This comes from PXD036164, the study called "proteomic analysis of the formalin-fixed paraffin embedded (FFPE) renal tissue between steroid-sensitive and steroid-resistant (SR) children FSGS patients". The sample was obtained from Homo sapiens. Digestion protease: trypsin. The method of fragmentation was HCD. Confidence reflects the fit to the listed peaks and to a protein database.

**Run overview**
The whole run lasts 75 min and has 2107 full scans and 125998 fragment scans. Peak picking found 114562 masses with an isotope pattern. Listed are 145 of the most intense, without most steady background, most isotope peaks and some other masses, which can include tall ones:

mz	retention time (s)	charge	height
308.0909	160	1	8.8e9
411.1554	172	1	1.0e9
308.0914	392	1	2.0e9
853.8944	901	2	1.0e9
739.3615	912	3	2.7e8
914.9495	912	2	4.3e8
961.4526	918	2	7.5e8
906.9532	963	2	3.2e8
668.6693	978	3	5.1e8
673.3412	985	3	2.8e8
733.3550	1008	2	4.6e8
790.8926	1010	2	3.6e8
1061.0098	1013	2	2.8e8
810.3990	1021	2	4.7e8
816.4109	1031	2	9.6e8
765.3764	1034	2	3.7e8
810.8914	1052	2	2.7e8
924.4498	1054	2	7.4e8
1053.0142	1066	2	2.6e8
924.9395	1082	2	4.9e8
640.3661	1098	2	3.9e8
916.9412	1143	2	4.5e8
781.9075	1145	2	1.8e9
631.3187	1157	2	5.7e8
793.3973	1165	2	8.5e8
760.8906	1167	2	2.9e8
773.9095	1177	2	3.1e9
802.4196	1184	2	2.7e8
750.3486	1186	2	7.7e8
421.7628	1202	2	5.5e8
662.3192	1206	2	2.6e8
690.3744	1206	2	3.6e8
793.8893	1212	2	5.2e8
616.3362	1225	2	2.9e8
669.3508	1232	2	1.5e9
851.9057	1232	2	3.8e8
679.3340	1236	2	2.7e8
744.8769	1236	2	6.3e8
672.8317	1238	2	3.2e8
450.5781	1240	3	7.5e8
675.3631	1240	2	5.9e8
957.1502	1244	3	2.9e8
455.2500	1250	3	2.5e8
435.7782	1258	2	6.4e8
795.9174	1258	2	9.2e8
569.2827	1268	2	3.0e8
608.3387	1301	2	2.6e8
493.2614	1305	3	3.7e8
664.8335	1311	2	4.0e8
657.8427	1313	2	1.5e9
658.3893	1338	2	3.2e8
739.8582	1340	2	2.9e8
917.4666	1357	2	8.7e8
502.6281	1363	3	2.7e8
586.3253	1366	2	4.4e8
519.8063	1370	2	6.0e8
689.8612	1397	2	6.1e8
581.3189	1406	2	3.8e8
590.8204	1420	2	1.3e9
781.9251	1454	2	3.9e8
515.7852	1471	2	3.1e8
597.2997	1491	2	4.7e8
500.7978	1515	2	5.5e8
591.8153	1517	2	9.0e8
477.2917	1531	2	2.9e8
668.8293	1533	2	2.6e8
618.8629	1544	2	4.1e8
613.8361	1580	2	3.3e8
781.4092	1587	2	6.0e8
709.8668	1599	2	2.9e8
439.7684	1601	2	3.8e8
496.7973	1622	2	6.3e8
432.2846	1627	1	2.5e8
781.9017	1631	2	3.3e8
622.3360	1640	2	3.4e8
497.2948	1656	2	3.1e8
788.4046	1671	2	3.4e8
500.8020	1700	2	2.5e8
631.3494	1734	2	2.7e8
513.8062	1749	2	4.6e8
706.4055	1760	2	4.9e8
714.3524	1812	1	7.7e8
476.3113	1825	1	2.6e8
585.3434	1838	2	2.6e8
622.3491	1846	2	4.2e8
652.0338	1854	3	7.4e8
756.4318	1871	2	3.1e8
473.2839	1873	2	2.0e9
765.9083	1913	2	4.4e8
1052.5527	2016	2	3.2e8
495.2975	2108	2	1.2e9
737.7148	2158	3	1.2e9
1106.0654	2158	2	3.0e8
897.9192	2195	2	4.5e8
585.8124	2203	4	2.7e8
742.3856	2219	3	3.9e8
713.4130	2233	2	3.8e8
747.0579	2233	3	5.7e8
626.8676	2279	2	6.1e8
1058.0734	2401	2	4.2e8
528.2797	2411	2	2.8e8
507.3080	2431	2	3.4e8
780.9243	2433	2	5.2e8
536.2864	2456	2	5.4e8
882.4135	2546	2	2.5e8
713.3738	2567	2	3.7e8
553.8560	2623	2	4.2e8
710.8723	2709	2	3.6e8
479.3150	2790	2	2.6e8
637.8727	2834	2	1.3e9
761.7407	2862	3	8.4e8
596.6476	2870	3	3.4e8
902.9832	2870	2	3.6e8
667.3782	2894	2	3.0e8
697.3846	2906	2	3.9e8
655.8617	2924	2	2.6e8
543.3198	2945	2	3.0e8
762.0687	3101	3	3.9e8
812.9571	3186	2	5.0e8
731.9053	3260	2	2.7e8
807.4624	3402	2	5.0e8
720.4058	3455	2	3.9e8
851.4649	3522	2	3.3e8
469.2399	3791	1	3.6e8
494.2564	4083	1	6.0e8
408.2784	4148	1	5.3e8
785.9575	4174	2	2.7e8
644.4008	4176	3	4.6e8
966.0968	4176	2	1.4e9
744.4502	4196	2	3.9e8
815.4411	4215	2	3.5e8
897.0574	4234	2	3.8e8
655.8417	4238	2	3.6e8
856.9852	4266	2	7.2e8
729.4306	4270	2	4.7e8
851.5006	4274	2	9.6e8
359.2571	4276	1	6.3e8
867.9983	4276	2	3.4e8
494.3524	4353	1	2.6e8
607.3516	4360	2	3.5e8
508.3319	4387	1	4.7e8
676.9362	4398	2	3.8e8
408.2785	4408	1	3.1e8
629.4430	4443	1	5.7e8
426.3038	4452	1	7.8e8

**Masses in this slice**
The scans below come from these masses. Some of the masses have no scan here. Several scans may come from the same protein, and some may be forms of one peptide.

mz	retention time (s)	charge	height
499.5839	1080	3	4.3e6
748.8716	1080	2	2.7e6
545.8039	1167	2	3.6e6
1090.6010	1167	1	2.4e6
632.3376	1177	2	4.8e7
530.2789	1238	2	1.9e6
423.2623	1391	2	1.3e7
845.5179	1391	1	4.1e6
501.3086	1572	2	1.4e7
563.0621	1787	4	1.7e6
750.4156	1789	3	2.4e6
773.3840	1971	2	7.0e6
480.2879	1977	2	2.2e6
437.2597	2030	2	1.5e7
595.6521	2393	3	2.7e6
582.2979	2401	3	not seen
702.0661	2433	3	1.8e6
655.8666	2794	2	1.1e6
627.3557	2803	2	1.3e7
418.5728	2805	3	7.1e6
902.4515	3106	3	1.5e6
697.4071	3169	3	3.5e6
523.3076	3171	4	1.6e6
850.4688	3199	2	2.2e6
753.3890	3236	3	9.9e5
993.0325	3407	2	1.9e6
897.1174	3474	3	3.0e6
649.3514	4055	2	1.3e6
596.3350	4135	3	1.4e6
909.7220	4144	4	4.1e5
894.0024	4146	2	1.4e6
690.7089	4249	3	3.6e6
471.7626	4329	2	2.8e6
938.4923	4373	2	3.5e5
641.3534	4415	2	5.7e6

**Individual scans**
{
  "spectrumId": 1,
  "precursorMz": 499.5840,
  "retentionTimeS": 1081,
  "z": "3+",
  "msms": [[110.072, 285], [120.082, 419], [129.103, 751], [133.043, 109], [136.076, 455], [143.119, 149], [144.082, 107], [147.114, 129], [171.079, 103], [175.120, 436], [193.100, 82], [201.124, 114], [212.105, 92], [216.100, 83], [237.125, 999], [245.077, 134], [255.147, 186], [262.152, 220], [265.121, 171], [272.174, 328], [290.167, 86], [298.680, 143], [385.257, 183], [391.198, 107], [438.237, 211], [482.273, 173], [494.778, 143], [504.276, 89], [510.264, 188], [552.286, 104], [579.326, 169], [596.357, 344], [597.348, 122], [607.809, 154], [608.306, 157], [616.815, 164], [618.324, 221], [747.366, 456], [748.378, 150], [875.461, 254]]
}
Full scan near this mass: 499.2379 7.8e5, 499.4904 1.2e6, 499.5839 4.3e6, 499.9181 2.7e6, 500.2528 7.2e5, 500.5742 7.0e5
Ranking:
1) TYEDIKENLESR (prob. 99%)
From: 3-mercaptopyruvate sulfurtransferase (MPST, P25325)
Assignments: 136.076 = immonium Y | 175.120 = y1 | 237.125 = a2 | 245.077 = internal ED | 262.152 = y2 | 265.121 = b2 | 391.198 = y3 | 438.237 = y7 2+ | 494.778 = y8 2+ | 504.276 = y4 | 552.286 = y9 2+ | 607.809 = y10-H2O 2+ | 608.306 = y10-NH3 2+ | 616.815 = y10 2+ | 618.324 = y5 | 747.366 = y6 | 875.461 = y7

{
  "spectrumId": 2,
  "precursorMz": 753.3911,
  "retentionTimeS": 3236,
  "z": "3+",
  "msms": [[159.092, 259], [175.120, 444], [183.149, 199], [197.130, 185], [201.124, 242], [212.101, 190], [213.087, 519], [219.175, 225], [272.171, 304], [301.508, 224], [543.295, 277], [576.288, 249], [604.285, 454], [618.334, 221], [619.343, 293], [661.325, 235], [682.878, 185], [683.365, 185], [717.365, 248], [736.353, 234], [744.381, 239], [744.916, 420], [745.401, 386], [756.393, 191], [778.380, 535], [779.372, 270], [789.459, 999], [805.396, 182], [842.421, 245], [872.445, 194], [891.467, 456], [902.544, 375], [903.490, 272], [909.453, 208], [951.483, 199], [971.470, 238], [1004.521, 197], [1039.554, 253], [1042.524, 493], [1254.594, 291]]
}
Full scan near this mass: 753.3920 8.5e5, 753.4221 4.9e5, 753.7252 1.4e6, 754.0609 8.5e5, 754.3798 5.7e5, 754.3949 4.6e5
Ranking:
1) GLDWVK[Methyl]EEAPDILC[Carbamidomethyl]LQETK (prob. 20%)
2) GLDWVKEE[Methyl]APDILC[Carbamidomethyl]LQETK (prob. 5%)
3) GLDWVKE[Methyl]EAPDILC[Carbamidomethyl]LQETK (prob. 5%)
4) GLD[Methyl]WVKEEAPDILC[Carbamidomethyl]LQETK (prob. 5%)
Same sequence; the site is what is uncertain.
From: DNA repair nuclease/redox regulator APEX1 (APEX1, P27695), if the peptide is right
Assignments, taking the likeliest candidate: 159.092 = immonium W | 543.295 = internal DWVK[Methyl] | 618.334 = y5 | 778.380 = y6 | 891.467 = y7 | 971.470 = b8 | 1042.524 = b9 | 1254.594 = b11

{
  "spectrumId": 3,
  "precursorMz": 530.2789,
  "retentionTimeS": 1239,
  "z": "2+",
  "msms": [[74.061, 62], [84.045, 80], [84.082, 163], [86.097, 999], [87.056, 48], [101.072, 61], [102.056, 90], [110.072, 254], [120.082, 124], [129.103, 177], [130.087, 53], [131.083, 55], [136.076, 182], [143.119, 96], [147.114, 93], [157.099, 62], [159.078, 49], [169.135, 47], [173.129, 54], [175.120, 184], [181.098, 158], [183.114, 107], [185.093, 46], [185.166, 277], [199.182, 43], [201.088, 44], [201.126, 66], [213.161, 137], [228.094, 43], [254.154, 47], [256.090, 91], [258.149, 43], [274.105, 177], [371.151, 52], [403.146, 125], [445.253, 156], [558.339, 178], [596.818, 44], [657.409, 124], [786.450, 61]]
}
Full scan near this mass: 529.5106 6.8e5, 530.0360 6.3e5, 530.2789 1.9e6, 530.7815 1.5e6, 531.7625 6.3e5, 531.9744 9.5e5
Ranking:
1) [Formyl]-SSAEVIAQAR (prob. 90%)
From: Dihydropyrimidinase-related protein 2 (DPYSL2, Q16555)
Assignments: 84.045 = immonium E-H2O | 86.097 = immonium L/I | 101.072 = immonium Q | 102.056 = immonium E | 131.083 = internal SA-CO | 159.078 = internal SA | 175.120 = y1 | 185.166 = internal VI-CO | 201.088 = internal AE | 213.161 = internal VI | 274.105 = b3 | 403.146 = b4 | 445.253 = y4 | 558.339 = y5 | 657.409 = y6 | 786.450 = y7

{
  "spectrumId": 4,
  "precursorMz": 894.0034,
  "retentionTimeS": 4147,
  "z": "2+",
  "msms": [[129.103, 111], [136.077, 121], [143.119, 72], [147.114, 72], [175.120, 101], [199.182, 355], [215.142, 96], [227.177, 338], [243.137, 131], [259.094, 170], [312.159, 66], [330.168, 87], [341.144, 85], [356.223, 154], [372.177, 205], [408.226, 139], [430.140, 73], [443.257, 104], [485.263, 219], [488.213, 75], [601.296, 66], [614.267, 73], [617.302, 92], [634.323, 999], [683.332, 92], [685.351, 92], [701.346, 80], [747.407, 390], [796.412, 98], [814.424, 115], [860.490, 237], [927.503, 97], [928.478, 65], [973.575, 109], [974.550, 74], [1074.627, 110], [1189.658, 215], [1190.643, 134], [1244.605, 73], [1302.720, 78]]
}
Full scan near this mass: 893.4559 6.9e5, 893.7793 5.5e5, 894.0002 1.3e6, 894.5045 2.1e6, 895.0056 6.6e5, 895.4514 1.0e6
Ranking:
1) ILEEIDTLILPENFK (prob. 99%)
From: BAG family molecular chaperone regulator 1 (BAG1, Q99933)
Assignments: 129.103 = y1-H2O | 147.114 = y1 | 199.182 = a2 | 215.142 = internal TL | 227.177 = b2 | 243.137 = internal LE | 259.094 = internal EE | 312.159 = internal IDT-H2O | 330.168 = internal IDT | 356.223 = b3 | 372.177 = internal LEE | 408.226 = y3 | 485.263 = b4 | 488.213 = internal PENF | 617.302 = y5-NH3 | 634.323 = y5 | 747.407 = y6 | 796.412 = b7-H2O | 814.424 = b7 | 860.490 = y7 | 927.503 = b8 | 973.575 = y8 | 1074.627 = y9 | 1189.658 = y10

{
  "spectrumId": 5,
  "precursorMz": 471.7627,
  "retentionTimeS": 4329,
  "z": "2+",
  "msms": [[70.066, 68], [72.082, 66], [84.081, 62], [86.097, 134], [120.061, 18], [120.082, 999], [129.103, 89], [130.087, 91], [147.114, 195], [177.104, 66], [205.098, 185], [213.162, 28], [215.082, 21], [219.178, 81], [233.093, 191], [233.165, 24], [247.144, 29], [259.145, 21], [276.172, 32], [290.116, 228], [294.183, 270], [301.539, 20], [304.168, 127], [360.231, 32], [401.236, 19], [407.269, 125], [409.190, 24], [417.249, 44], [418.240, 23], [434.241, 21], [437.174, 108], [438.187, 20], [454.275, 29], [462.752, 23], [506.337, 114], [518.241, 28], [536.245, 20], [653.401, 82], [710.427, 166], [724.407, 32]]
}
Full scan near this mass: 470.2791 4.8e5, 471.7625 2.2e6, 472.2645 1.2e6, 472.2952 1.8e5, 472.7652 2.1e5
Ranking:
1) [Formyl]-GFGFVLFK (prob. 80%)
From: Heterogeneous nuclear ribonucleoprotein D0 (HNRNPD, Q14103) (or a close relative), if the peptide is right
Assignments: 72.082 = immonium V | 84.081 = immonium K-NH3 | 86.097 = immonium L/I | 120.082 = immonium F | 129.103 = y1-H2O | 130.087 = y1-NH3 | 147.114 = y1 | 205.098 = a2 | 213.162 = internal VL | 215.082 = b2-H2O | 233.093 = b2 | 247.144 = internal FV | 276.172 = y2-H2O | 290.116 = b3 | 294.183 = y2 | 304.168 = internal GFV | 360.231 = internal FVL | 407.269 = y3 | 417.249 = internal GFVL | 462.752 = prec-H2O 2+ | 506.337 = y4 | 518.241 = b5-H2O | 653.401 = y5 | 710.427 = y6

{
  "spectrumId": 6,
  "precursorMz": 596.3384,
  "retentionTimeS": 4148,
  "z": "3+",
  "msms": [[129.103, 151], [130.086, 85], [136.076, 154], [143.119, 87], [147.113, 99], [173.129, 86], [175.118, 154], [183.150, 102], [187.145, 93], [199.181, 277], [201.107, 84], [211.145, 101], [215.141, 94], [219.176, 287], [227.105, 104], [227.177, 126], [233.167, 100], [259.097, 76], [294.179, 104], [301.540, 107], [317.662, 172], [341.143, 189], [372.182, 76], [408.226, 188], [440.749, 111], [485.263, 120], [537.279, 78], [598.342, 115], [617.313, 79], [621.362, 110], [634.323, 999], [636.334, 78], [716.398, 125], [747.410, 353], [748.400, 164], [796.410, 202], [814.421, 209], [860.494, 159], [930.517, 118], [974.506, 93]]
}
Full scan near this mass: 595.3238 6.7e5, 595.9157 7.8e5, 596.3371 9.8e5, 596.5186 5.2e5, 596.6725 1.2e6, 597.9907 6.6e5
Same neutral mass as scan 4, in a different charge state and at about the same time. Recurring here: scan 4's b2, b4, b7, y1, y3, y5, y6 and y7.
Ranking:
1) ILEEIDTLILPENFK (prob. 99%)
From: BAG family molecular chaperone regulator 1 (BAG1, Q99933)
Assignments: 129.103 = y1-H2O | 130.086 = y1-NH3 | 147.113 = y1 | 183.150 = internal LP-CO | 187.145 = internal TL-CO | 199.181 = a2 | 211.145 = internal LP | 215.141 = internal TL | 227.105 = internal PE | 227.177 = b2 | 294.179 = y2 | 317.662 = y5 2+ | 408.226 = y3 | 485.263 = b4 | 598.342 = b5 | 634.323 = y5 | 716.398 = y12 2+ | 747.410 = y6 | 796.410 = b7-H2O | 814.421 = b7 | 860.494 = y7

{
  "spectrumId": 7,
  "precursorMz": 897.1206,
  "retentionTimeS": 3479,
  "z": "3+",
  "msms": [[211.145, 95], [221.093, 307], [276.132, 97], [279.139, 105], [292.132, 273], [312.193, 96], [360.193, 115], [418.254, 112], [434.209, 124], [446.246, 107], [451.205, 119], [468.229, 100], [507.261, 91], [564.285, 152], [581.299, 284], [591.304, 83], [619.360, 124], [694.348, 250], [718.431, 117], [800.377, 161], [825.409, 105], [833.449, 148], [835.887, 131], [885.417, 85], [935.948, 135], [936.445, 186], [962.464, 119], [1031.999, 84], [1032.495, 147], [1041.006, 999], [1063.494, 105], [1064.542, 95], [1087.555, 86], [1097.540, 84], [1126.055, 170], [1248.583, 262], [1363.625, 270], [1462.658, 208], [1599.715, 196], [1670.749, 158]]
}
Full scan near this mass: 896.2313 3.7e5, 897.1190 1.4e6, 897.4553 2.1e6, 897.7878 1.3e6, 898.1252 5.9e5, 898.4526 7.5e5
Ranking:
1) YGAFGLPITVAHVDGQTHMLFGSDR (prob. 99%)
From: Glutathione S-transferase kappa 1 (GSTK1, Q9Y2Q3)
Assignments: 211.145 = internal LP | 221.093 = b2 | 276.132 = internal GAF | 292.132 = b3 | 312.193 = internal PIT | 591.304 = b6-H2O | 694.348 = y6 | 800.377 = y14 2+ | 825.409 = y7 | 835.887 = y15 2+ | 885.417 = y16 2+ | 935.948 = y17 2+ | 936.445 = y17 2+ iso1 | 962.464 = y8 | 1031.999 = y19-H2O 2+ | 1032.495 = y19-NH3 2+ | 1041.006 = y19 2+ | 1063.494 = y9 | 1097.540 = y20 2+ | 1126.055 = y21 2+ | 1248.583 = y11 | 1363.625 = y12 | 1462.658 = y13 | 1599.715 = y14 | 1670.749 = y15

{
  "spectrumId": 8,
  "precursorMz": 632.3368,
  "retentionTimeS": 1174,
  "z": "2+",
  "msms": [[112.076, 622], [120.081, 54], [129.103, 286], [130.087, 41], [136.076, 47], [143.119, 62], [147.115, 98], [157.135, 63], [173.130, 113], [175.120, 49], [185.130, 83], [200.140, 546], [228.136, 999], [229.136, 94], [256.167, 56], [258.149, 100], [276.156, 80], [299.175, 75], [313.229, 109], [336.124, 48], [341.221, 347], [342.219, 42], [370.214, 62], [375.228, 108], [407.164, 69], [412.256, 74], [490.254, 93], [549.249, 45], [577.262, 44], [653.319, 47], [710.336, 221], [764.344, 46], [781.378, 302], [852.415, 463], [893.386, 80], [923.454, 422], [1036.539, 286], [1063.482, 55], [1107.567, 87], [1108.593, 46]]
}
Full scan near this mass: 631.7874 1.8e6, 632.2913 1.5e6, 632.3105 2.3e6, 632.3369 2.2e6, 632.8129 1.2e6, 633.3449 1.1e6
Ranking:
1) K[Formyl]ALAAAGYDVEK (prob. 90%)
From: Histone H1.4 (H1-4, P10412) (or a close relative)
Assignments: 129.103 = a1 | 130.087 = y1-NH3 | 136.076 = immonium Y | 147.115 = y1 | 157.135 = internal AL-CO | 185.130 = internal AL | 200.140 = a2 | 228.136 = b2 | 256.167 = internal ALA | 258.149 = y2-H2O | 276.156 = y2 | 313.229 = a3 | 336.124 = internal GYD | 341.221 = b3 | 375.228 = y3 | 412.256 = b4 | 490.254 = y4 | 653.319 = y5 | 710.336 = y6 | 764.344 = y7-NH3 | 781.378 = y7 | 852.415 = y8 | 923.454 = y9 | 1036.539 = y10 | 1107.567 = y11

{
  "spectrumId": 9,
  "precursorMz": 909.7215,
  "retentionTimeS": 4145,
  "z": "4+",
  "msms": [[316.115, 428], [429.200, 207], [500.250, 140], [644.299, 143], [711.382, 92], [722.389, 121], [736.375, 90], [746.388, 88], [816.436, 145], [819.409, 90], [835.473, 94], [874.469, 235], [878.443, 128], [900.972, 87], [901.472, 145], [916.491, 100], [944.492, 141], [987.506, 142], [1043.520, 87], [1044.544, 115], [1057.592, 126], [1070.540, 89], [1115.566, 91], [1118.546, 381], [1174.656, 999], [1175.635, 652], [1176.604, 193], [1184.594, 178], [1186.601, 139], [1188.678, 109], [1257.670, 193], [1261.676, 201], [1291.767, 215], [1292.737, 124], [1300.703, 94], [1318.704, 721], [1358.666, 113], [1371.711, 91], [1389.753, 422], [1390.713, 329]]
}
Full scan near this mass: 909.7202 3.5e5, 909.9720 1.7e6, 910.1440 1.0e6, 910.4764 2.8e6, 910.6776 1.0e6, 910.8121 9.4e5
Ranking: not identified

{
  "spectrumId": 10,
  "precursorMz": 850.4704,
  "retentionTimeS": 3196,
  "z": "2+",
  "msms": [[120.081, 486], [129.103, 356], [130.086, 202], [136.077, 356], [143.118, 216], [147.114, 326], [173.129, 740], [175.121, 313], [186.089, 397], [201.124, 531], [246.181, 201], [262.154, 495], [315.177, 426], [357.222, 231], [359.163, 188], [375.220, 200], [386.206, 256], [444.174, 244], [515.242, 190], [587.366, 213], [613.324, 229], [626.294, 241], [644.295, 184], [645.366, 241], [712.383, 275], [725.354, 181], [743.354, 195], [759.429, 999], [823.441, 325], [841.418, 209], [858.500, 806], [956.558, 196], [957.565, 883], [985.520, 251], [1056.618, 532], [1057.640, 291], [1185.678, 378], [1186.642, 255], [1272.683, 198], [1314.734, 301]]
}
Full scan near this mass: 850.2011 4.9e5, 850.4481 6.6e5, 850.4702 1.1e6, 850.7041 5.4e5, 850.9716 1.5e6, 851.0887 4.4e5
Ranking:
1) KQEEIDVIQEVLEK (prob. 65%)
From: Midasin (MDN1, Q9NU22), if the peptide is right
Assignments: 129.103 = y1-H2O | 130.086 = y1-NH3 | 147.114 = y1 | 386.206 = b3 | 515.242 = b4 | 725.354 = b6-H2O | 743.354 = b6 | 858.500 = y7 | 957.565 = y8 | 1185.678 = y10 | 1314.734 = y11

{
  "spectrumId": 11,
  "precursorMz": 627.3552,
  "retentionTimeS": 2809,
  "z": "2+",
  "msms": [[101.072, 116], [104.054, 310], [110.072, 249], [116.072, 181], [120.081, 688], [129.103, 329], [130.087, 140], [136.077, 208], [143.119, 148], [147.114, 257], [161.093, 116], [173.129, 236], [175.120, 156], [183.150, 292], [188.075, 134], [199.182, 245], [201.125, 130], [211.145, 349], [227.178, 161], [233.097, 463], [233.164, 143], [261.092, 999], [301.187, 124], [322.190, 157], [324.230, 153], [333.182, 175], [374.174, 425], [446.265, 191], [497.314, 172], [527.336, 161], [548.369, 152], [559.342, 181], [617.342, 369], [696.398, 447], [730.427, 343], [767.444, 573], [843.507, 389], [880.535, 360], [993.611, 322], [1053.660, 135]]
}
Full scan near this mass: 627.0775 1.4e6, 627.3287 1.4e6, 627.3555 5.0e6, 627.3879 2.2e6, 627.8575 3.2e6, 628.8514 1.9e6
Ranking:
1) MELLAHLLGEK (prob. 99%)
From: Glutathione S-transferase kappa 1 (GSTK1, Q9Y2Q3)
Assignments: 104.054 = immonium M | 110.072 = immonium H | 129.103 = y1-H2O | 130.087 = y1-NH3 | 147.114 = y1 | 199.182 = internal LL-CO | 227.178 = internal LL | 233.097 = a2 | 261.092 = b2 | 322.190 = internal LAH | 333.182 = y3 | 374.174 = b3 | 446.265 = y4 | 497.314 = y9 2+ | 559.342 = y5 | 696.398 = y6 | 767.444 = y7 | 880.535 = y8 | 993.611 = y9

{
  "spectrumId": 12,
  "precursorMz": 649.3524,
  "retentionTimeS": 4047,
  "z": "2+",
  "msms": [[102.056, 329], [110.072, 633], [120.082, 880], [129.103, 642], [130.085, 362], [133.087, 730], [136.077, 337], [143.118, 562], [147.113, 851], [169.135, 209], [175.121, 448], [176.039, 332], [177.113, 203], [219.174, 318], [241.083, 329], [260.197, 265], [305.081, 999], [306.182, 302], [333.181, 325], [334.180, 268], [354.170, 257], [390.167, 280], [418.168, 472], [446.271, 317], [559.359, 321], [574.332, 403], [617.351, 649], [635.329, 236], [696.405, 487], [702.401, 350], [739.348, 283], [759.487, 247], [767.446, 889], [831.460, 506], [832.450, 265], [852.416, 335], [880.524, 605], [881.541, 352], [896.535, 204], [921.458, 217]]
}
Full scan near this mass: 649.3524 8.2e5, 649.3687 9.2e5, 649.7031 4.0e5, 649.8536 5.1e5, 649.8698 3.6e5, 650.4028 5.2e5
Compared with scan 11, the neutral mass is about 43.99 Da heavier. Shared peaks include scan 11's y1, y3, y6, y7 and y8. Moved by the same mass: that scan's b2 to 305.081, b3 to 418.168.
Ranking:
1) [Formyl]-M[Oxidation]ELLAHLLGEK (prob. 90%)
From: Glutathione S-transferase kappa 1 (GSTK1, Q9Y2Q3)
Assignments: 102.056 = immonium E | 110.072 = immonium H | 129.103 = y1-H2O | 130.085 = y1-NH3 | 147.113 = y1 | 176.039 = b1 | 241.083 = b2-CH4SO | 305.081 = b2 | 333.181 = y3 | 354.170 = b3-CH4SO | 390.167 = a3 | 418.168 = b3 | 617.351 = prec-CH4SO 2+ | 696.405 = y6 | 739.348 = b6 | 767.446 = y7 | 880.524 = y8

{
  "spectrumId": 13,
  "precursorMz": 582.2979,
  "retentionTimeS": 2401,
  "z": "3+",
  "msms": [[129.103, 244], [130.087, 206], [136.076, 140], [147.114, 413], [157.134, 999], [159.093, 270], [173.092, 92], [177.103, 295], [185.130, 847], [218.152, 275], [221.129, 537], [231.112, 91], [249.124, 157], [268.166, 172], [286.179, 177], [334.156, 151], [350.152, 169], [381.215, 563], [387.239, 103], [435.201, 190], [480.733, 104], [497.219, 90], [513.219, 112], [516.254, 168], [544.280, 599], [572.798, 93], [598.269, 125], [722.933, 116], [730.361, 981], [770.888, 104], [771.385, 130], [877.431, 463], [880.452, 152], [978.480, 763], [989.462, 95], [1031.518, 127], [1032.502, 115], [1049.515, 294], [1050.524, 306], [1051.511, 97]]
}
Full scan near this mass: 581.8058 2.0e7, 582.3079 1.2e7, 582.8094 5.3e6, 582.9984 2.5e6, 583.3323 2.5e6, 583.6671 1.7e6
Ranking:
1) GFC[Carbamidomethyl]FITFK[Methyl]EEEPVK (prob. 35%)
From: Heterogeneous nuclear ribonucleoprotein D0 (HNRNPD, Q14103), if the peptide is right
Assignments: 129.103 = y1-H2O | 130.087 = y1-NH3 | 147.114 = y1 | 177.103 = a2 | 730.361 = y6 | 770.888 = y12 2+ | 771.385 = y12 2+ iso1

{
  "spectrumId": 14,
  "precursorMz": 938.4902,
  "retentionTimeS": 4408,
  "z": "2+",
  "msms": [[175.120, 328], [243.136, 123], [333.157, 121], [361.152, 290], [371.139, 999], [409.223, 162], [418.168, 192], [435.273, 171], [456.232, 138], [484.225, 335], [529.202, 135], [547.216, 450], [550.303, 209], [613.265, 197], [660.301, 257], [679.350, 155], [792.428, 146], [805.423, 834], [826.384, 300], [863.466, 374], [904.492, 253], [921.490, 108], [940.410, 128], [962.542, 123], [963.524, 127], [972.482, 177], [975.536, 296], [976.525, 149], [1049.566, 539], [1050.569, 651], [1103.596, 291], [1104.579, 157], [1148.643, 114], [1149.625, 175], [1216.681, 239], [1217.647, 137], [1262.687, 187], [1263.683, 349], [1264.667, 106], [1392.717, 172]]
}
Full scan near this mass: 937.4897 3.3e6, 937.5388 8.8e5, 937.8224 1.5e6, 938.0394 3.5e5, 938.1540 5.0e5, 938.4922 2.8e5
Ranking:
1) [Formyl]-QGFGELLQAVPLADSFR (prob. 90%)
From: DNA repair nuclease/redox regulator APEX1 (APEX1, P27695)
Assignments: 175.120 = y1 | 243.136 = internal EL | 333.157 = a3 | 361.152 = b3 | 409.223 = y3 | 529.202 = b5-H2O | 547.216 = b5 | 660.301 = b6 | 805.423 = y7 | 904.492 = y8 | 972.482 = b9 | 975.536 = y9 | 1103.596 = y10 | 1216.681 = y11 | 1263.683 = b12-H2O | 1264.667 = b12-NH3

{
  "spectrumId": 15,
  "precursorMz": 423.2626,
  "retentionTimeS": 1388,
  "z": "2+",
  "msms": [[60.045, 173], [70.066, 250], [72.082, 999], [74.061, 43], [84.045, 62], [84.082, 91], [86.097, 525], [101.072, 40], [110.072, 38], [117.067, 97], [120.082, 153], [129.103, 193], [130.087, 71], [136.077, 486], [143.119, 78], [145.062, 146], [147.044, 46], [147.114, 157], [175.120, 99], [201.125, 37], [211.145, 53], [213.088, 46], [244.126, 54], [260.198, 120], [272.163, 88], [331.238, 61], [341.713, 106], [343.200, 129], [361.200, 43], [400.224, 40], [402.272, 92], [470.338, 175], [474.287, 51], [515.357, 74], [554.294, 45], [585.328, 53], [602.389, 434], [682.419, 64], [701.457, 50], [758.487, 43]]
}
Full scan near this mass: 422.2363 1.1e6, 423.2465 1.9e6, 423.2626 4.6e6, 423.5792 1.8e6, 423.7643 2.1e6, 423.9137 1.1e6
Ranking:
1) SGVSLAALK (prob. 99%)
From: Histone H1.4 (H1-4, P10412) (or a close relative)
Assignments: 60.045 = a1 | 72.082 = immonium V | 84.082 = immonium K-NH3 | 86.097 = immonium L/I | 117.067 = a2 | 129.103 = y1-H2O | 130.087 = y1-NH3 | 145.062 = b2 | 147.114 = y1 | 201.125 = internal SL | 244.126 = b3 | 260.198 = y2 | 272.163 = internal SLA | 331.238 = y3 | 343.200 = internal SLAA | 402.272 = y4 | 515.357 = y5 | 602.389 = y6 | 701.457 = y7 | 758.487 = y8

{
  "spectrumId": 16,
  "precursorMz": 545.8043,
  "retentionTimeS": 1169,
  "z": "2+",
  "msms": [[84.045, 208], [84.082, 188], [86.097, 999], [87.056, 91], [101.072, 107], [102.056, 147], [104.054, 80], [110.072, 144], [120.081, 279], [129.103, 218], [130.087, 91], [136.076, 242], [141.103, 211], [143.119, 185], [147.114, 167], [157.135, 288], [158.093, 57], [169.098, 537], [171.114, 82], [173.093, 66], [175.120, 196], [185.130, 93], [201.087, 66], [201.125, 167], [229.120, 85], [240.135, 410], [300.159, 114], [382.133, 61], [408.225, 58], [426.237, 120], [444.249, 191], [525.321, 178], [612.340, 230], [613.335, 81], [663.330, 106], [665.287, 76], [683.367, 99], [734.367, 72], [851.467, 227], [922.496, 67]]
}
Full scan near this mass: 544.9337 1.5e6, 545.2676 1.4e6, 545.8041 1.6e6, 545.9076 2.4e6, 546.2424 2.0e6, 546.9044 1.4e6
Ranking:
1) PAAPAAPAPAEK (prob. 99%)
From: Histone H1.4 (H1-4, P10412)
Assignments: 84.045 = immonium E-H2O | 84.082 = immonium K-NH3 | 102.056 = immonium E | 129.103 = y1-H2O | 130.087 = y1-NH3 | 141.103 = a2 | 147.114 = y1 | 169.098 = b2 | 240.135 = b3 | 408.225 = b5 | 426.237 = y9 2+ | 444.249 = y4 | 612.340 = y6 | 851.467 = y9 | 922.496 = y10

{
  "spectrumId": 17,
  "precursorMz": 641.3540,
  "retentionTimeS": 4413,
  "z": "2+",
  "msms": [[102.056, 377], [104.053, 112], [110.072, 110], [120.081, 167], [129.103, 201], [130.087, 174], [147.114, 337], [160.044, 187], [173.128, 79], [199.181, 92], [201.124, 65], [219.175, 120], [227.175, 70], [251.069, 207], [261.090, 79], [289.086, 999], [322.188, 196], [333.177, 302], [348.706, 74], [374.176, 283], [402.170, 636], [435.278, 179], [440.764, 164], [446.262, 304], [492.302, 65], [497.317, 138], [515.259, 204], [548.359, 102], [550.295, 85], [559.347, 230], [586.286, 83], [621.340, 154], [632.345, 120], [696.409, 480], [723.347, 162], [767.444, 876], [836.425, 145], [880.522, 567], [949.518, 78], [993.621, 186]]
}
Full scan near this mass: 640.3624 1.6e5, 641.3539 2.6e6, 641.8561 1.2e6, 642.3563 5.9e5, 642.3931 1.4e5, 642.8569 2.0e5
Compared with scan 12, this peptide measures about 16.00 Da lighter. Shared peaks include that scan's y1, y3, y6, y7 and y8. Moved by the same mass: that scan's b1 to 160.044, b2 to 289.086, b3 to 402.170, b6 to 723.347.
Ranking:
1) [Formyl]-MELLAHLLGEK (prob. 90%)
From: Glutathione S-transferase kappa 1 (GSTK1, Q9Y2Q3)
Assignments: 102.056 = immonium E | 104.053 = immonium M | 110.072 = immonium H | 129.103 = y1-H2O | 130.087 = y1-NH3 | 147.114 = y1 | 160.044 = b1 | 199.181 = internal LL-CO | 227.175 = internal LL | 261.090 = a2 | 289.086 = b2 | 322.188 = internal LAH | 333.177 = y3 | 348.706 = y6 2+ | 374.176 = a3 | 402.170 = b3 | 440.764 = y8 2+ | 446.262 = y4 | 497.317 = y9 2+ | 515.259 = b4 | 559.347 = y5 | 586.286 = b5 | 632.345 = prec-H2O 2+ | 696.409 = y6 | 723.347 = b6 | 767.444 = y7 | 836.425 = b7 | 880.522 = y8 | 949.518 = b8 | 993.621 = y9

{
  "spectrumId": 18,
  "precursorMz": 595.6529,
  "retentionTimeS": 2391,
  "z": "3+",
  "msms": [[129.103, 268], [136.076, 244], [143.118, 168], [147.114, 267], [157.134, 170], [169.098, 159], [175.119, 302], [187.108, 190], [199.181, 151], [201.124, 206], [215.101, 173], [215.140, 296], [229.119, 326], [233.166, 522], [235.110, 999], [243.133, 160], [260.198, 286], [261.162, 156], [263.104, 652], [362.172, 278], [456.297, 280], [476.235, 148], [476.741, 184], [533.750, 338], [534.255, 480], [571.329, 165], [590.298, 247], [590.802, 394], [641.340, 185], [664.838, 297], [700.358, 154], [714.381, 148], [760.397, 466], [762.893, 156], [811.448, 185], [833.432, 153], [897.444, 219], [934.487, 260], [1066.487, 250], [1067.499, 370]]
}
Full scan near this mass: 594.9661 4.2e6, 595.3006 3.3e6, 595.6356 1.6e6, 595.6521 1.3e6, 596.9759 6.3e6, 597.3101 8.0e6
Ranking:
1) FLTAVNLEHPEMLE[Methyl]K (prob. 20%)
2) FLTAVNLEHPE[Methyl]MLEK (prob. 20%)
Same sequence; the site is what is uncertain.
From: Glutathione S-transferase kappa 1 (GSTK1, Q9Y2Q3), if the peptide is right
Assignments, taking the likeliest candidate: 129.103 = y1-H2O | 147.114 = y1 | 233.166 = a2 | 261.162 = b2 | 760.397 = y6 | 762.893 = y13 2+

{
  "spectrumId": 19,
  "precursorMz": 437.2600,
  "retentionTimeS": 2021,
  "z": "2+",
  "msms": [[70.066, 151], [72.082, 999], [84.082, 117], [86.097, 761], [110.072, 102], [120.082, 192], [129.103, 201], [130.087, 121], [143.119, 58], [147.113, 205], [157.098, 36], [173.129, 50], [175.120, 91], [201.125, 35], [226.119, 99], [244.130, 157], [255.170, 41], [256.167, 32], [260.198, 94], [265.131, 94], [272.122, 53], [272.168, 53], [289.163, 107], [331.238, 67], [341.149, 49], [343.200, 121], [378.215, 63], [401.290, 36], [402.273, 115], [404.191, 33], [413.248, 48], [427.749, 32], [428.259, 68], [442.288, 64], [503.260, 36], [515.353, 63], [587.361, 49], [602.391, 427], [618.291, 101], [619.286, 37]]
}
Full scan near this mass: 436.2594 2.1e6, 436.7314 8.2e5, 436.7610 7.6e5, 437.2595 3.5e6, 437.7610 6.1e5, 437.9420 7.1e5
Compared with scan 15, the neutral mass is about 27.99 Da heavier. The peaks in common include scan 15's y1, y2, y3, y4, y5 and y6. Moved by the same mass: scan 15's b3 to 272.122.
Ranking:
1) [Formyl]-SGVSLAALK (prob. 80%)
From: Histone H1.4 (H1-4, P10412) (or a close relative), if the peptide is right
Assignments: 72.082 = immonium V | 84.082 = immonium K-NH3 | 86.097 = immonium L/I | 129.103 = y1-H2O | 130.087 = y1-NH3 | 147.113 = y1 | 157.098 = internal GV | 173.129 = internal SL-CO | 201.125 = internal SL | 244.130 = a3 | 256.167 = internal LAA | 260.198 = y2 | 272.122 = b3 | 331.238 = y3 | 341.149 = b4-H2O | 343.200 = internal SLAA | 402.273 = y4 | 428.259 = prec-H2O 2+ | 515.353 = y5 | 602.391 = y6

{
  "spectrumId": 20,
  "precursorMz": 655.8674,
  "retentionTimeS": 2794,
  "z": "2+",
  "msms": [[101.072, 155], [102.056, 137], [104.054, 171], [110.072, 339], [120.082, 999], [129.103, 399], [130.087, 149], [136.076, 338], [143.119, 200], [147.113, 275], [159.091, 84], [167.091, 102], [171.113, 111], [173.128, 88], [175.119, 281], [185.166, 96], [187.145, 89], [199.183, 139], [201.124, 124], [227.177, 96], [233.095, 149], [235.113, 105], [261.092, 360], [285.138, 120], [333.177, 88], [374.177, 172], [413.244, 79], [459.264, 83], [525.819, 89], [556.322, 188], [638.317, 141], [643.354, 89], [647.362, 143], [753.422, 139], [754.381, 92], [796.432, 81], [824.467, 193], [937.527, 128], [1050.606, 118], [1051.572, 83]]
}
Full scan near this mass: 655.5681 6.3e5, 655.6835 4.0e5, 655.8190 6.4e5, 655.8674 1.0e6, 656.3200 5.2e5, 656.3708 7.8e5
Compared with scan 11, this peptide measures about 57.02 Da heavier. The peaks in common include that scan's b2, b3, y1 and y3. Moved by the same mass, divided by the ion's charge: that scan's y6 to 753.422, y7 to 824.467, y9 2+ to 525.819.
Ranking:
1) MELLAH[Carbamidomethyl]LLGEK (prob. 65%)
2) MELLAHLLGE[Carbamidomethyl]K (prob. 5%)
Same sequence; the site is what is uncertain.
From: Glutathione S-transferase kappa 1 (GSTK1, Q9Y2Q3), if the peptide is right
Assignments, taking the likeliest candidate: 102.056 = immonium E | 104.054 = immonium M | 110.072 = immonium H | 129.103 = y1-H2O | 130.087 = y1-NH3 | 147.113 = y1 | 233.095 = a2 | 261.092 = b2 | 333.177 = y3 | 374.177 = b3 | 413.244 = internal LLGE | 525.819 = y9 2+ | 753.422 = y6 | 824.467 = y7

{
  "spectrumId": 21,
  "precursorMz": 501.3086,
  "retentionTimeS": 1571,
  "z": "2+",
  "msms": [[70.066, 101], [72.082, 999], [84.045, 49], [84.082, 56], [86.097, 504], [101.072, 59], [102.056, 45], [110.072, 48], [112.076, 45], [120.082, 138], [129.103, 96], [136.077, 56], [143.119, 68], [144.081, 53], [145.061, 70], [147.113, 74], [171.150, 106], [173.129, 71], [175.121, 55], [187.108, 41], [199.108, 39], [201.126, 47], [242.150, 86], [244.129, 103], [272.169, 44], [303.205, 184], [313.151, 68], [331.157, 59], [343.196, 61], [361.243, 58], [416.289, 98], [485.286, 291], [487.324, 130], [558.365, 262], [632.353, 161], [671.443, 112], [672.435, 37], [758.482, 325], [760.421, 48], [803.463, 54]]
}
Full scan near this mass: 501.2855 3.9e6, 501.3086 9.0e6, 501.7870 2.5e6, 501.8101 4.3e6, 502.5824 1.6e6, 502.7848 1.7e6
Compared with scan 15, the neutral mass is about 156.09 Da heavier. Recurring here: that scan's b2, b3 and y1. Shifted by that mass: that scan's y2 to 416.289 (y3 here), y3 to 487.324 (y4 here), y4 to 558.365 (y5 here), y5 to 671.443 (y6 here), y6 to 758.482 (y7 here).
Ranking:
1) SGVSLAALK[Formyl]K (prob. 90%)
From: Histone H1.4 (H1-4, P10412) (or a close relative)
Assignments: 72.082 = immonium V | 84.082 = immonium K-NH3 | 86.097 = immonium L/I | 129.103 = y1-H2O | 145.061 = b2 | 147.113 = y1 | 173.129 = internal SL-CO | 187.108 = internal VS | 201.126 = internal SL | 244.129 = b3 | 303.205 = y2 | 313.151 = b4-H2O | 331.157 = b4 | 343.196 = internal SLAA | 416.289 = y3 | 487.324 = y4 | 558.365 = y5 | 671.443 = y6 | 758.482 = y7

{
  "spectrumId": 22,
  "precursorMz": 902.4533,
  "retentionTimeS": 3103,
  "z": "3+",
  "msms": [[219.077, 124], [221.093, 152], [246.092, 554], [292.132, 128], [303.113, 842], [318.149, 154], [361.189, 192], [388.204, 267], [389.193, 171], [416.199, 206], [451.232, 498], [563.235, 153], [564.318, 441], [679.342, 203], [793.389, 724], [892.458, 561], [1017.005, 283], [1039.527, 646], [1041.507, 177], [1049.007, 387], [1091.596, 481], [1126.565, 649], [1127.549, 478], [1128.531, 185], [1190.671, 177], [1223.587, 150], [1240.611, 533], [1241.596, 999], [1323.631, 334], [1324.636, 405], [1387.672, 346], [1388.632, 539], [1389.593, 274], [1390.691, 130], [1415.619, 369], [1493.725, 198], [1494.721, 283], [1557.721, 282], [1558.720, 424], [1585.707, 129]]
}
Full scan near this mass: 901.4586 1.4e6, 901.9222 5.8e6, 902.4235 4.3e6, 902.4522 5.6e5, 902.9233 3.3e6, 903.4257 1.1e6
Compared with scan 7, the neutral mass is about 16.00 Da heavier. Recurring here: scan 7's b2 and b3. Moved by the same mass, divided by the ion's charge: that scan's y19 2+ to 1049.007.
Ranking:
1) YGAFGLPITVAHVDGQTHM[Oxidation]LFGSDR (prob. 60%)
From: Glutathione S-transferase kappa 1 (GSTK1, Q9Y2Q3), if the peptide is right
Assignments: 221.093 = b2 | 292.132 = b3 | 1049.007 = y19 2+ | 1127.549 = b21-H2O 2+

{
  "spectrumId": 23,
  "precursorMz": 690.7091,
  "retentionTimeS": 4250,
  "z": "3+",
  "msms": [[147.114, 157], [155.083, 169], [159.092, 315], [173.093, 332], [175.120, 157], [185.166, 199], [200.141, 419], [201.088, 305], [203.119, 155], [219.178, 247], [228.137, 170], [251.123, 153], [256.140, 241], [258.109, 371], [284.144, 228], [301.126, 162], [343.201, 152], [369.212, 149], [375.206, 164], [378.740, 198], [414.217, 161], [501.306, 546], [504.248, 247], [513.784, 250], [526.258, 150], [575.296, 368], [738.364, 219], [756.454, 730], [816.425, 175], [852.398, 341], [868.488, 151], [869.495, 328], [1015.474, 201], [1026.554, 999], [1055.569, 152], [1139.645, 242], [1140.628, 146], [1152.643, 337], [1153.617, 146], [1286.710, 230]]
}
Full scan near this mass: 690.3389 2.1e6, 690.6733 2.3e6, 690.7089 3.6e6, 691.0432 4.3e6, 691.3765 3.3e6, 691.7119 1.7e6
Ranking:
1) AEGLWNLFLPLEADPEKK (prob. 90%)
From: Acyl-CoA dehydrogenase family member 10 (ACAD10, Q6JQN1)
Assignments: 147.114 = y1 | 159.092 = immonium W | 173.093 = a2 | 201.088 = b2 | 258.109 = b3 | 375.206 = internal NLF | 414.217 = internal LWN | 501.306 = y4 | 513.784 = y9 2+ | 526.258 = internal PLEAD | 816.425 = y7 | 1026.554 = y9 | 1139.645 = y10 | 1286.710 = y11

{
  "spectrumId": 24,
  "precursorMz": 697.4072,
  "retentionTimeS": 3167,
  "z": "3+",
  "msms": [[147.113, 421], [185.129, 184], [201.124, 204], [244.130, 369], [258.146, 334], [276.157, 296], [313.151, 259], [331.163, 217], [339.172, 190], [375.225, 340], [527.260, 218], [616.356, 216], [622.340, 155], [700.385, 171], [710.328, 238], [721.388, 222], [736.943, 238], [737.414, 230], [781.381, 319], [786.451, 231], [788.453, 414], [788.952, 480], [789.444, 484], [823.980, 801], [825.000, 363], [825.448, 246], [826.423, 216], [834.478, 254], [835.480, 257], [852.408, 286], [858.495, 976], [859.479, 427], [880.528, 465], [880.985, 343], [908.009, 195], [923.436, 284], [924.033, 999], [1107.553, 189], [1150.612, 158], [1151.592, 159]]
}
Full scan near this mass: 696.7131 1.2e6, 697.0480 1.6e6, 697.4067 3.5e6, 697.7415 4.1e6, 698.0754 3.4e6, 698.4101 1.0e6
Against scan 8, this peptide measures about 826.54 Da heavier. Recurring here: that scan's y1, y2, y3, y6, y7, y8, y9 and y11.
Ranking:
1) SGVSLAALK[Methyl]K[Methyl]ALAAAGYDVEK (prob. 85%)
From: Histone H1.4 (H1-4, P10412) (or a close relative)
Assignments: 147.113 = y1 | 185.129 = internal LA | 201.124 = internal SL | 244.130 = b3 | 258.146 = y2-H2O | 276.157 = y2 | 313.151 = b4-H2O | 331.163 = b4 | 375.225 = y3 | 710.328 = y6 | 781.381 = y7 | 788.453 = y15 2+ | 788.952 = y15 2+ iso1 | 823.980 = y16 2+ | 852.408 = y8 | 858.495 = b18 2+ | 880.528 = y17 2+ | 908.009 = b19 2+ | 923.436 = y9 | 924.033 = y18 2+ | 1107.553 = y11

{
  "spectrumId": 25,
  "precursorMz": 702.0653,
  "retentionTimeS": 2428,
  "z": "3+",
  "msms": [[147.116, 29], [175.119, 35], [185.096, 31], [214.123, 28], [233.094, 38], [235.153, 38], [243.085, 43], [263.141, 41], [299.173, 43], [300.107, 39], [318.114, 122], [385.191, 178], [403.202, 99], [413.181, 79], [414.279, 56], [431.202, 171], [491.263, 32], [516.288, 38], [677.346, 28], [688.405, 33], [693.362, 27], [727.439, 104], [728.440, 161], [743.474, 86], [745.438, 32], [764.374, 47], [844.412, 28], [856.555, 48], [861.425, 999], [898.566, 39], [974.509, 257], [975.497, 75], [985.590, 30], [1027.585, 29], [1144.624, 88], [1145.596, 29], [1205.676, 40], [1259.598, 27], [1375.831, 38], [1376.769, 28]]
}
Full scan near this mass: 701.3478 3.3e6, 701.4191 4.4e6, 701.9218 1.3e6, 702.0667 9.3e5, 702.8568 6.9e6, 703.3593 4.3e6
Ranking: no confident match

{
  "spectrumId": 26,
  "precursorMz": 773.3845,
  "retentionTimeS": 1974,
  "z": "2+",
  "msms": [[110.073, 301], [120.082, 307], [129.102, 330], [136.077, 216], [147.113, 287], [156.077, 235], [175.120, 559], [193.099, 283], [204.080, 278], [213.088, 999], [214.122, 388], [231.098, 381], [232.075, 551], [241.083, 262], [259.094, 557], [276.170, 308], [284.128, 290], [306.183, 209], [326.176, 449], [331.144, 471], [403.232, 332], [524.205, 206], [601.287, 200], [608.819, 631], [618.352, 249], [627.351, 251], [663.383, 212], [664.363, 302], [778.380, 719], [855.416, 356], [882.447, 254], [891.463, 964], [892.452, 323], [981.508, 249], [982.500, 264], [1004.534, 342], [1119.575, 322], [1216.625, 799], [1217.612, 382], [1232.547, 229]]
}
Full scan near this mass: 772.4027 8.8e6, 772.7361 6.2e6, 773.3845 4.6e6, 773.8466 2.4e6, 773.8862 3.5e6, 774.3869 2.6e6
Ranking:
1) EEAPDILC[Carbamidomethyl]LQETK (prob. 99%)
From: DNA repair nuclease/redox regulator APEX1 (APEX1, P27695)
Assignments: 129.102 = y1-H2O | 147.113 = y1 | 231.098 = a2 | 241.083 = b2-H2O | 259.094 = b2 | 524.205 = b5-H2O | 608.819 = y10 2+ | 618.352 = y5 | 778.380 = y6 | 891.463 = y7 | 1004.534 = y8 | 1119.575 = y9 | 1216.625 = y10

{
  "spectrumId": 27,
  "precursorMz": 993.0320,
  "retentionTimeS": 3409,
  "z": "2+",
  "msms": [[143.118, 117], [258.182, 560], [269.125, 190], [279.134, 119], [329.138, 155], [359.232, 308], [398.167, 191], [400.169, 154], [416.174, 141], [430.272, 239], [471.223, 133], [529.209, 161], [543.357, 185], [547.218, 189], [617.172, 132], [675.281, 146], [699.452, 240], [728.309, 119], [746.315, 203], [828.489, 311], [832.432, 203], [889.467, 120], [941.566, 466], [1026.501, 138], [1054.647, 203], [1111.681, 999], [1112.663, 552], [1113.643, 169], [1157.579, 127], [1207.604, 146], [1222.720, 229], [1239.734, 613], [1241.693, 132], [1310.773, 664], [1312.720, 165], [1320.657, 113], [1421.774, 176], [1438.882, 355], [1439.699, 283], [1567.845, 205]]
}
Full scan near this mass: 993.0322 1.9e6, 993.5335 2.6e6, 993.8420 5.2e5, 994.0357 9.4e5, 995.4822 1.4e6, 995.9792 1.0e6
Ranking:
1) AGMSAEQAQGLLEK[Acetyl]IATPK (prob. 75%)
2) AGMSAEQAQGLLEKIATPK[Acetyl] (prob. 10%)
Same sequence; the site is what is uncertain.
From: Glutathione S-transferase kappa 1 (GSTK1, Q9Y2Q3)
Assignments, taking the likeliest candidate: 143.118 = immonium K(ac) | 400.169 = b5-H2O | 529.209 = b6-H2O | 547.218 = b6 | 675.281 = b7 | 699.452 = y6 | 728.309 = b8-H2O | 746.315 = b8 | 828.489 = y7 | 941.566 = y8 | 1054.647 = y9 | 1111.681 = y10 | 1157.579 = b12 | 1222.720 = y11-NH3 | 1239.734 = y11 | 1310.773 = y12 | 1421.774 = y13-NH3 | 1439.699 = b14-NH3 | 1567.845 = y14

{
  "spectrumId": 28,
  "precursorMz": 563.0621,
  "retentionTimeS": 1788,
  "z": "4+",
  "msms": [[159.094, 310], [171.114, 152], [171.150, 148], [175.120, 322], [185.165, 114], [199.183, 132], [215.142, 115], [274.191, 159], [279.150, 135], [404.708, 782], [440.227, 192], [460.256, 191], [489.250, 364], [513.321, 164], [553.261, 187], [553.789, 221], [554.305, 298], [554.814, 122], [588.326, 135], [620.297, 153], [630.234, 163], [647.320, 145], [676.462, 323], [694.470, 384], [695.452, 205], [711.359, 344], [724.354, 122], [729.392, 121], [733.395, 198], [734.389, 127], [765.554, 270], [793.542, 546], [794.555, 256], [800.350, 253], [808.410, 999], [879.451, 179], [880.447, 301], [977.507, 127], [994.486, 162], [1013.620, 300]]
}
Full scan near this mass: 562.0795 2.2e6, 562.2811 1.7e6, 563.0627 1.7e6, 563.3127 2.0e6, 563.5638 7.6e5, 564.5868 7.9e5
Ranking:
1) IIRPLTVYGLEDAPGGHGEVR (prob. 99%)
From: Acyl-CoA dehydrogenase family member 10 (ACAD10, Q6JQN1)
Assignments: 171.114 = internal GL | 175.120 = y1 | 199.183 = a2 | 215.142 = internal LT | 274.191 = y2 | 404.708 = y8 2+ | 440.227 = y9 2+ | 460.256 = y4 | 553.261 = y11-H2O 2+ | 647.320 = y13 2+ | 676.462 = b6-H2O | 694.470 = b6 | 711.359 = y7 | 793.542 = b7 | 808.410 = y8 | 879.451 = y9 | 994.486 = y10 | 1013.620 = b9

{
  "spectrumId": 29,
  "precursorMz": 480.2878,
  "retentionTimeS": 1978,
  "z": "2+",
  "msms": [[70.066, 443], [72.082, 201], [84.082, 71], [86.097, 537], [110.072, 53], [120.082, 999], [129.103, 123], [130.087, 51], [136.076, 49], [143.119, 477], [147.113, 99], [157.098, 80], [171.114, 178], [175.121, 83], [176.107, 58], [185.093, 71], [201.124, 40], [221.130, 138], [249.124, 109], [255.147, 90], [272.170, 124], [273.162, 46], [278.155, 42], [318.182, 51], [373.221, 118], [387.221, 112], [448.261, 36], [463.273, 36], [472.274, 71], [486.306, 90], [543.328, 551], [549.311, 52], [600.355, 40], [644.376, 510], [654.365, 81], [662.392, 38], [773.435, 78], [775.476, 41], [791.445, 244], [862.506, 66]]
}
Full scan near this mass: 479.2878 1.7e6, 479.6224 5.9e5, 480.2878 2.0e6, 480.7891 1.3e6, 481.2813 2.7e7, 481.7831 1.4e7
Ranking:
1) PSLITGIMK (prob. 99%)
From: Glutathione S-transferase kappa 1 (GSTK1, Q9Y2Q3)
Assignments: 70.066 = immonium P | 84.082 = immonium K-NH3 | 86.097 = immonium L/I | 129.103 = y1-H2O | 130.087 = y1-NH3 | 147.113 = y1 | 157.098 = a2 | 185.093 = b2 | 278.155 = y2 | 448.261 = y4 | 549.311 = y5 | 644.376 = y6-H2O | 662.392 = y6 | 775.476 = y7 | 862.506 = y8

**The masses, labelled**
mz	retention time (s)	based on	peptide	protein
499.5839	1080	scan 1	TYEDIKENLESR	MPST
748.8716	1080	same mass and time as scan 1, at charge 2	TYEDIKENLESR	MPST
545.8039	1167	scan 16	PAAPAAPAPAEK	H1-4
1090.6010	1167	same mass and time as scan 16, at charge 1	PAAPAAPAPAEK	H1-4
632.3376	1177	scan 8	K[Formyl]ALAAAGYDVEK	H1-4 (or a close relative)
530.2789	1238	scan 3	[Formyl]-SSAEVIAQAR	DPYSL2
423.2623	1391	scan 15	SGVSLAALK	H1-4 (or a close relative)
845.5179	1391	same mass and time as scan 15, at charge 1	SGVSLAALK	H1-4 (or a close relative)
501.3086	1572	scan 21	SGVSLAALK[Formyl]K	H1-4 (or a close relative)
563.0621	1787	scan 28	IIRPLTVYGLEDAPGGHGEVR	ACAD10
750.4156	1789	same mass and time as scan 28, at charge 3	IIRPLTVYGLEDAPGGHGEVR	ACAD10
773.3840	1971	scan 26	EEAPDILC[Carbamidomethyl]LQETK	APEX1
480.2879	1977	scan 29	PSLITGIMK	GSTK1
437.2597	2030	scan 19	[Formyl]-SGVSLAALK (uncertain)	H1-4 (or a close relative), if the peptide is right
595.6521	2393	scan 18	FLTAVNLEHPEMLE[Methyl]K (only a guess)	GSTK1, if the peptide is right
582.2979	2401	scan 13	GFC[Carbamidomethyl]FITFK[Methyl]EEEPVK (only a guess)	HNRNPD, if the peptide is right
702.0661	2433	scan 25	no label	-
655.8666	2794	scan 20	MELLAH[Carbamidomethyl]LLGEK (uncertain)	GSTK1, if the peptide is right
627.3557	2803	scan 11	MELLAHLLGEK	GSTK1
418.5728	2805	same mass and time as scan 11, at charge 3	MELLAHLLGEK	GSTK1
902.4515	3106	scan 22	YGAFGLPITVAHVDGQTHM[Oxidation]LFGSDR (uncertain)	GSTK1, if the peptide is right
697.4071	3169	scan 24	SGVSLAALK[Methyl]K[Methyl]ALAAAGYDVEK	H1-4 (or a close relative)
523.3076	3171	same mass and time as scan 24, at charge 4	SGVSLAALK[Methyl]K[Methyl]ALAAAGYDVEK	H1-4 (or a close relative)
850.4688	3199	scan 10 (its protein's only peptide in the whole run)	KQEEIDVIQEVLEK (uncertain)	MDN1, if the peptide is right (rests on one peptide)
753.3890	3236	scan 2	GLDWVK[Methyl]EEAPDILC[Carbamidomethyl]LQETK (only a guess)	APEX1, if the peptide is right
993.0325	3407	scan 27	AGMSAEQAQGLLEK[Acetyl]IATPK (site uncertain)	GSTK1
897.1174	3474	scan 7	YGAFGLPITVAHVDGQTHMLFGSDR	GSTK1
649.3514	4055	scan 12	[Formyl]-M[Oxidation]ELLAHLLGEK	GSTK1
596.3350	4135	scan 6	ILEEIDTLILPENFK	BAG1
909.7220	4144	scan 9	no label	-
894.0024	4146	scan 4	ILEEIDTLILPENFK	BAG1
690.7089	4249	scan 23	AEGLWNLFLPLEADPEKK	ACAD10
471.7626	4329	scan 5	[Formyl]-GFGFVLFK (uncertain)	HNRNPD (or a close relative), if the peptide is right
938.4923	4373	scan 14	[Formyl]-QGFGELLQAVPLADSFR	APEX1
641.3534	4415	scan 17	[Formyl]-MELLAHLLGEK	GSTK1

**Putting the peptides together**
- Scans 7, 11, 12, 17, 27 and 29: 4 peptides of Glutathione S-transferase kappa 1 (GSTK1, Q9Y2Q3). These scans cover residues 41-49, 145-163 and 178-213 of its 226 residues. Scans 18, 20 and 22 may belong here too.
- Scans 8, 15, 16, 21 and 24: 5 peptides of Histone H1.4 (H1-4, P10412). These scans cover residues 6-17 and 55-75 of its 219 residues. 4 of the peptides could also come from a close relative. Scan 19 may belong here too.
- Scans 14 and 26: 2 peptides of DNA repair nuclease/redox regulator APEX1 (APEX1, P27695). These scans cover residues 86-98 and 238-254 of its 318 residues. Scan 2 may belong here too.
- Scans 23 and 28: 2 peptides of Acyl-CoA dehydrogenase family member 10 (ACAD10, Q6JQN1). These scans cover residues 710-727 and 868-888 of its 1059 residues.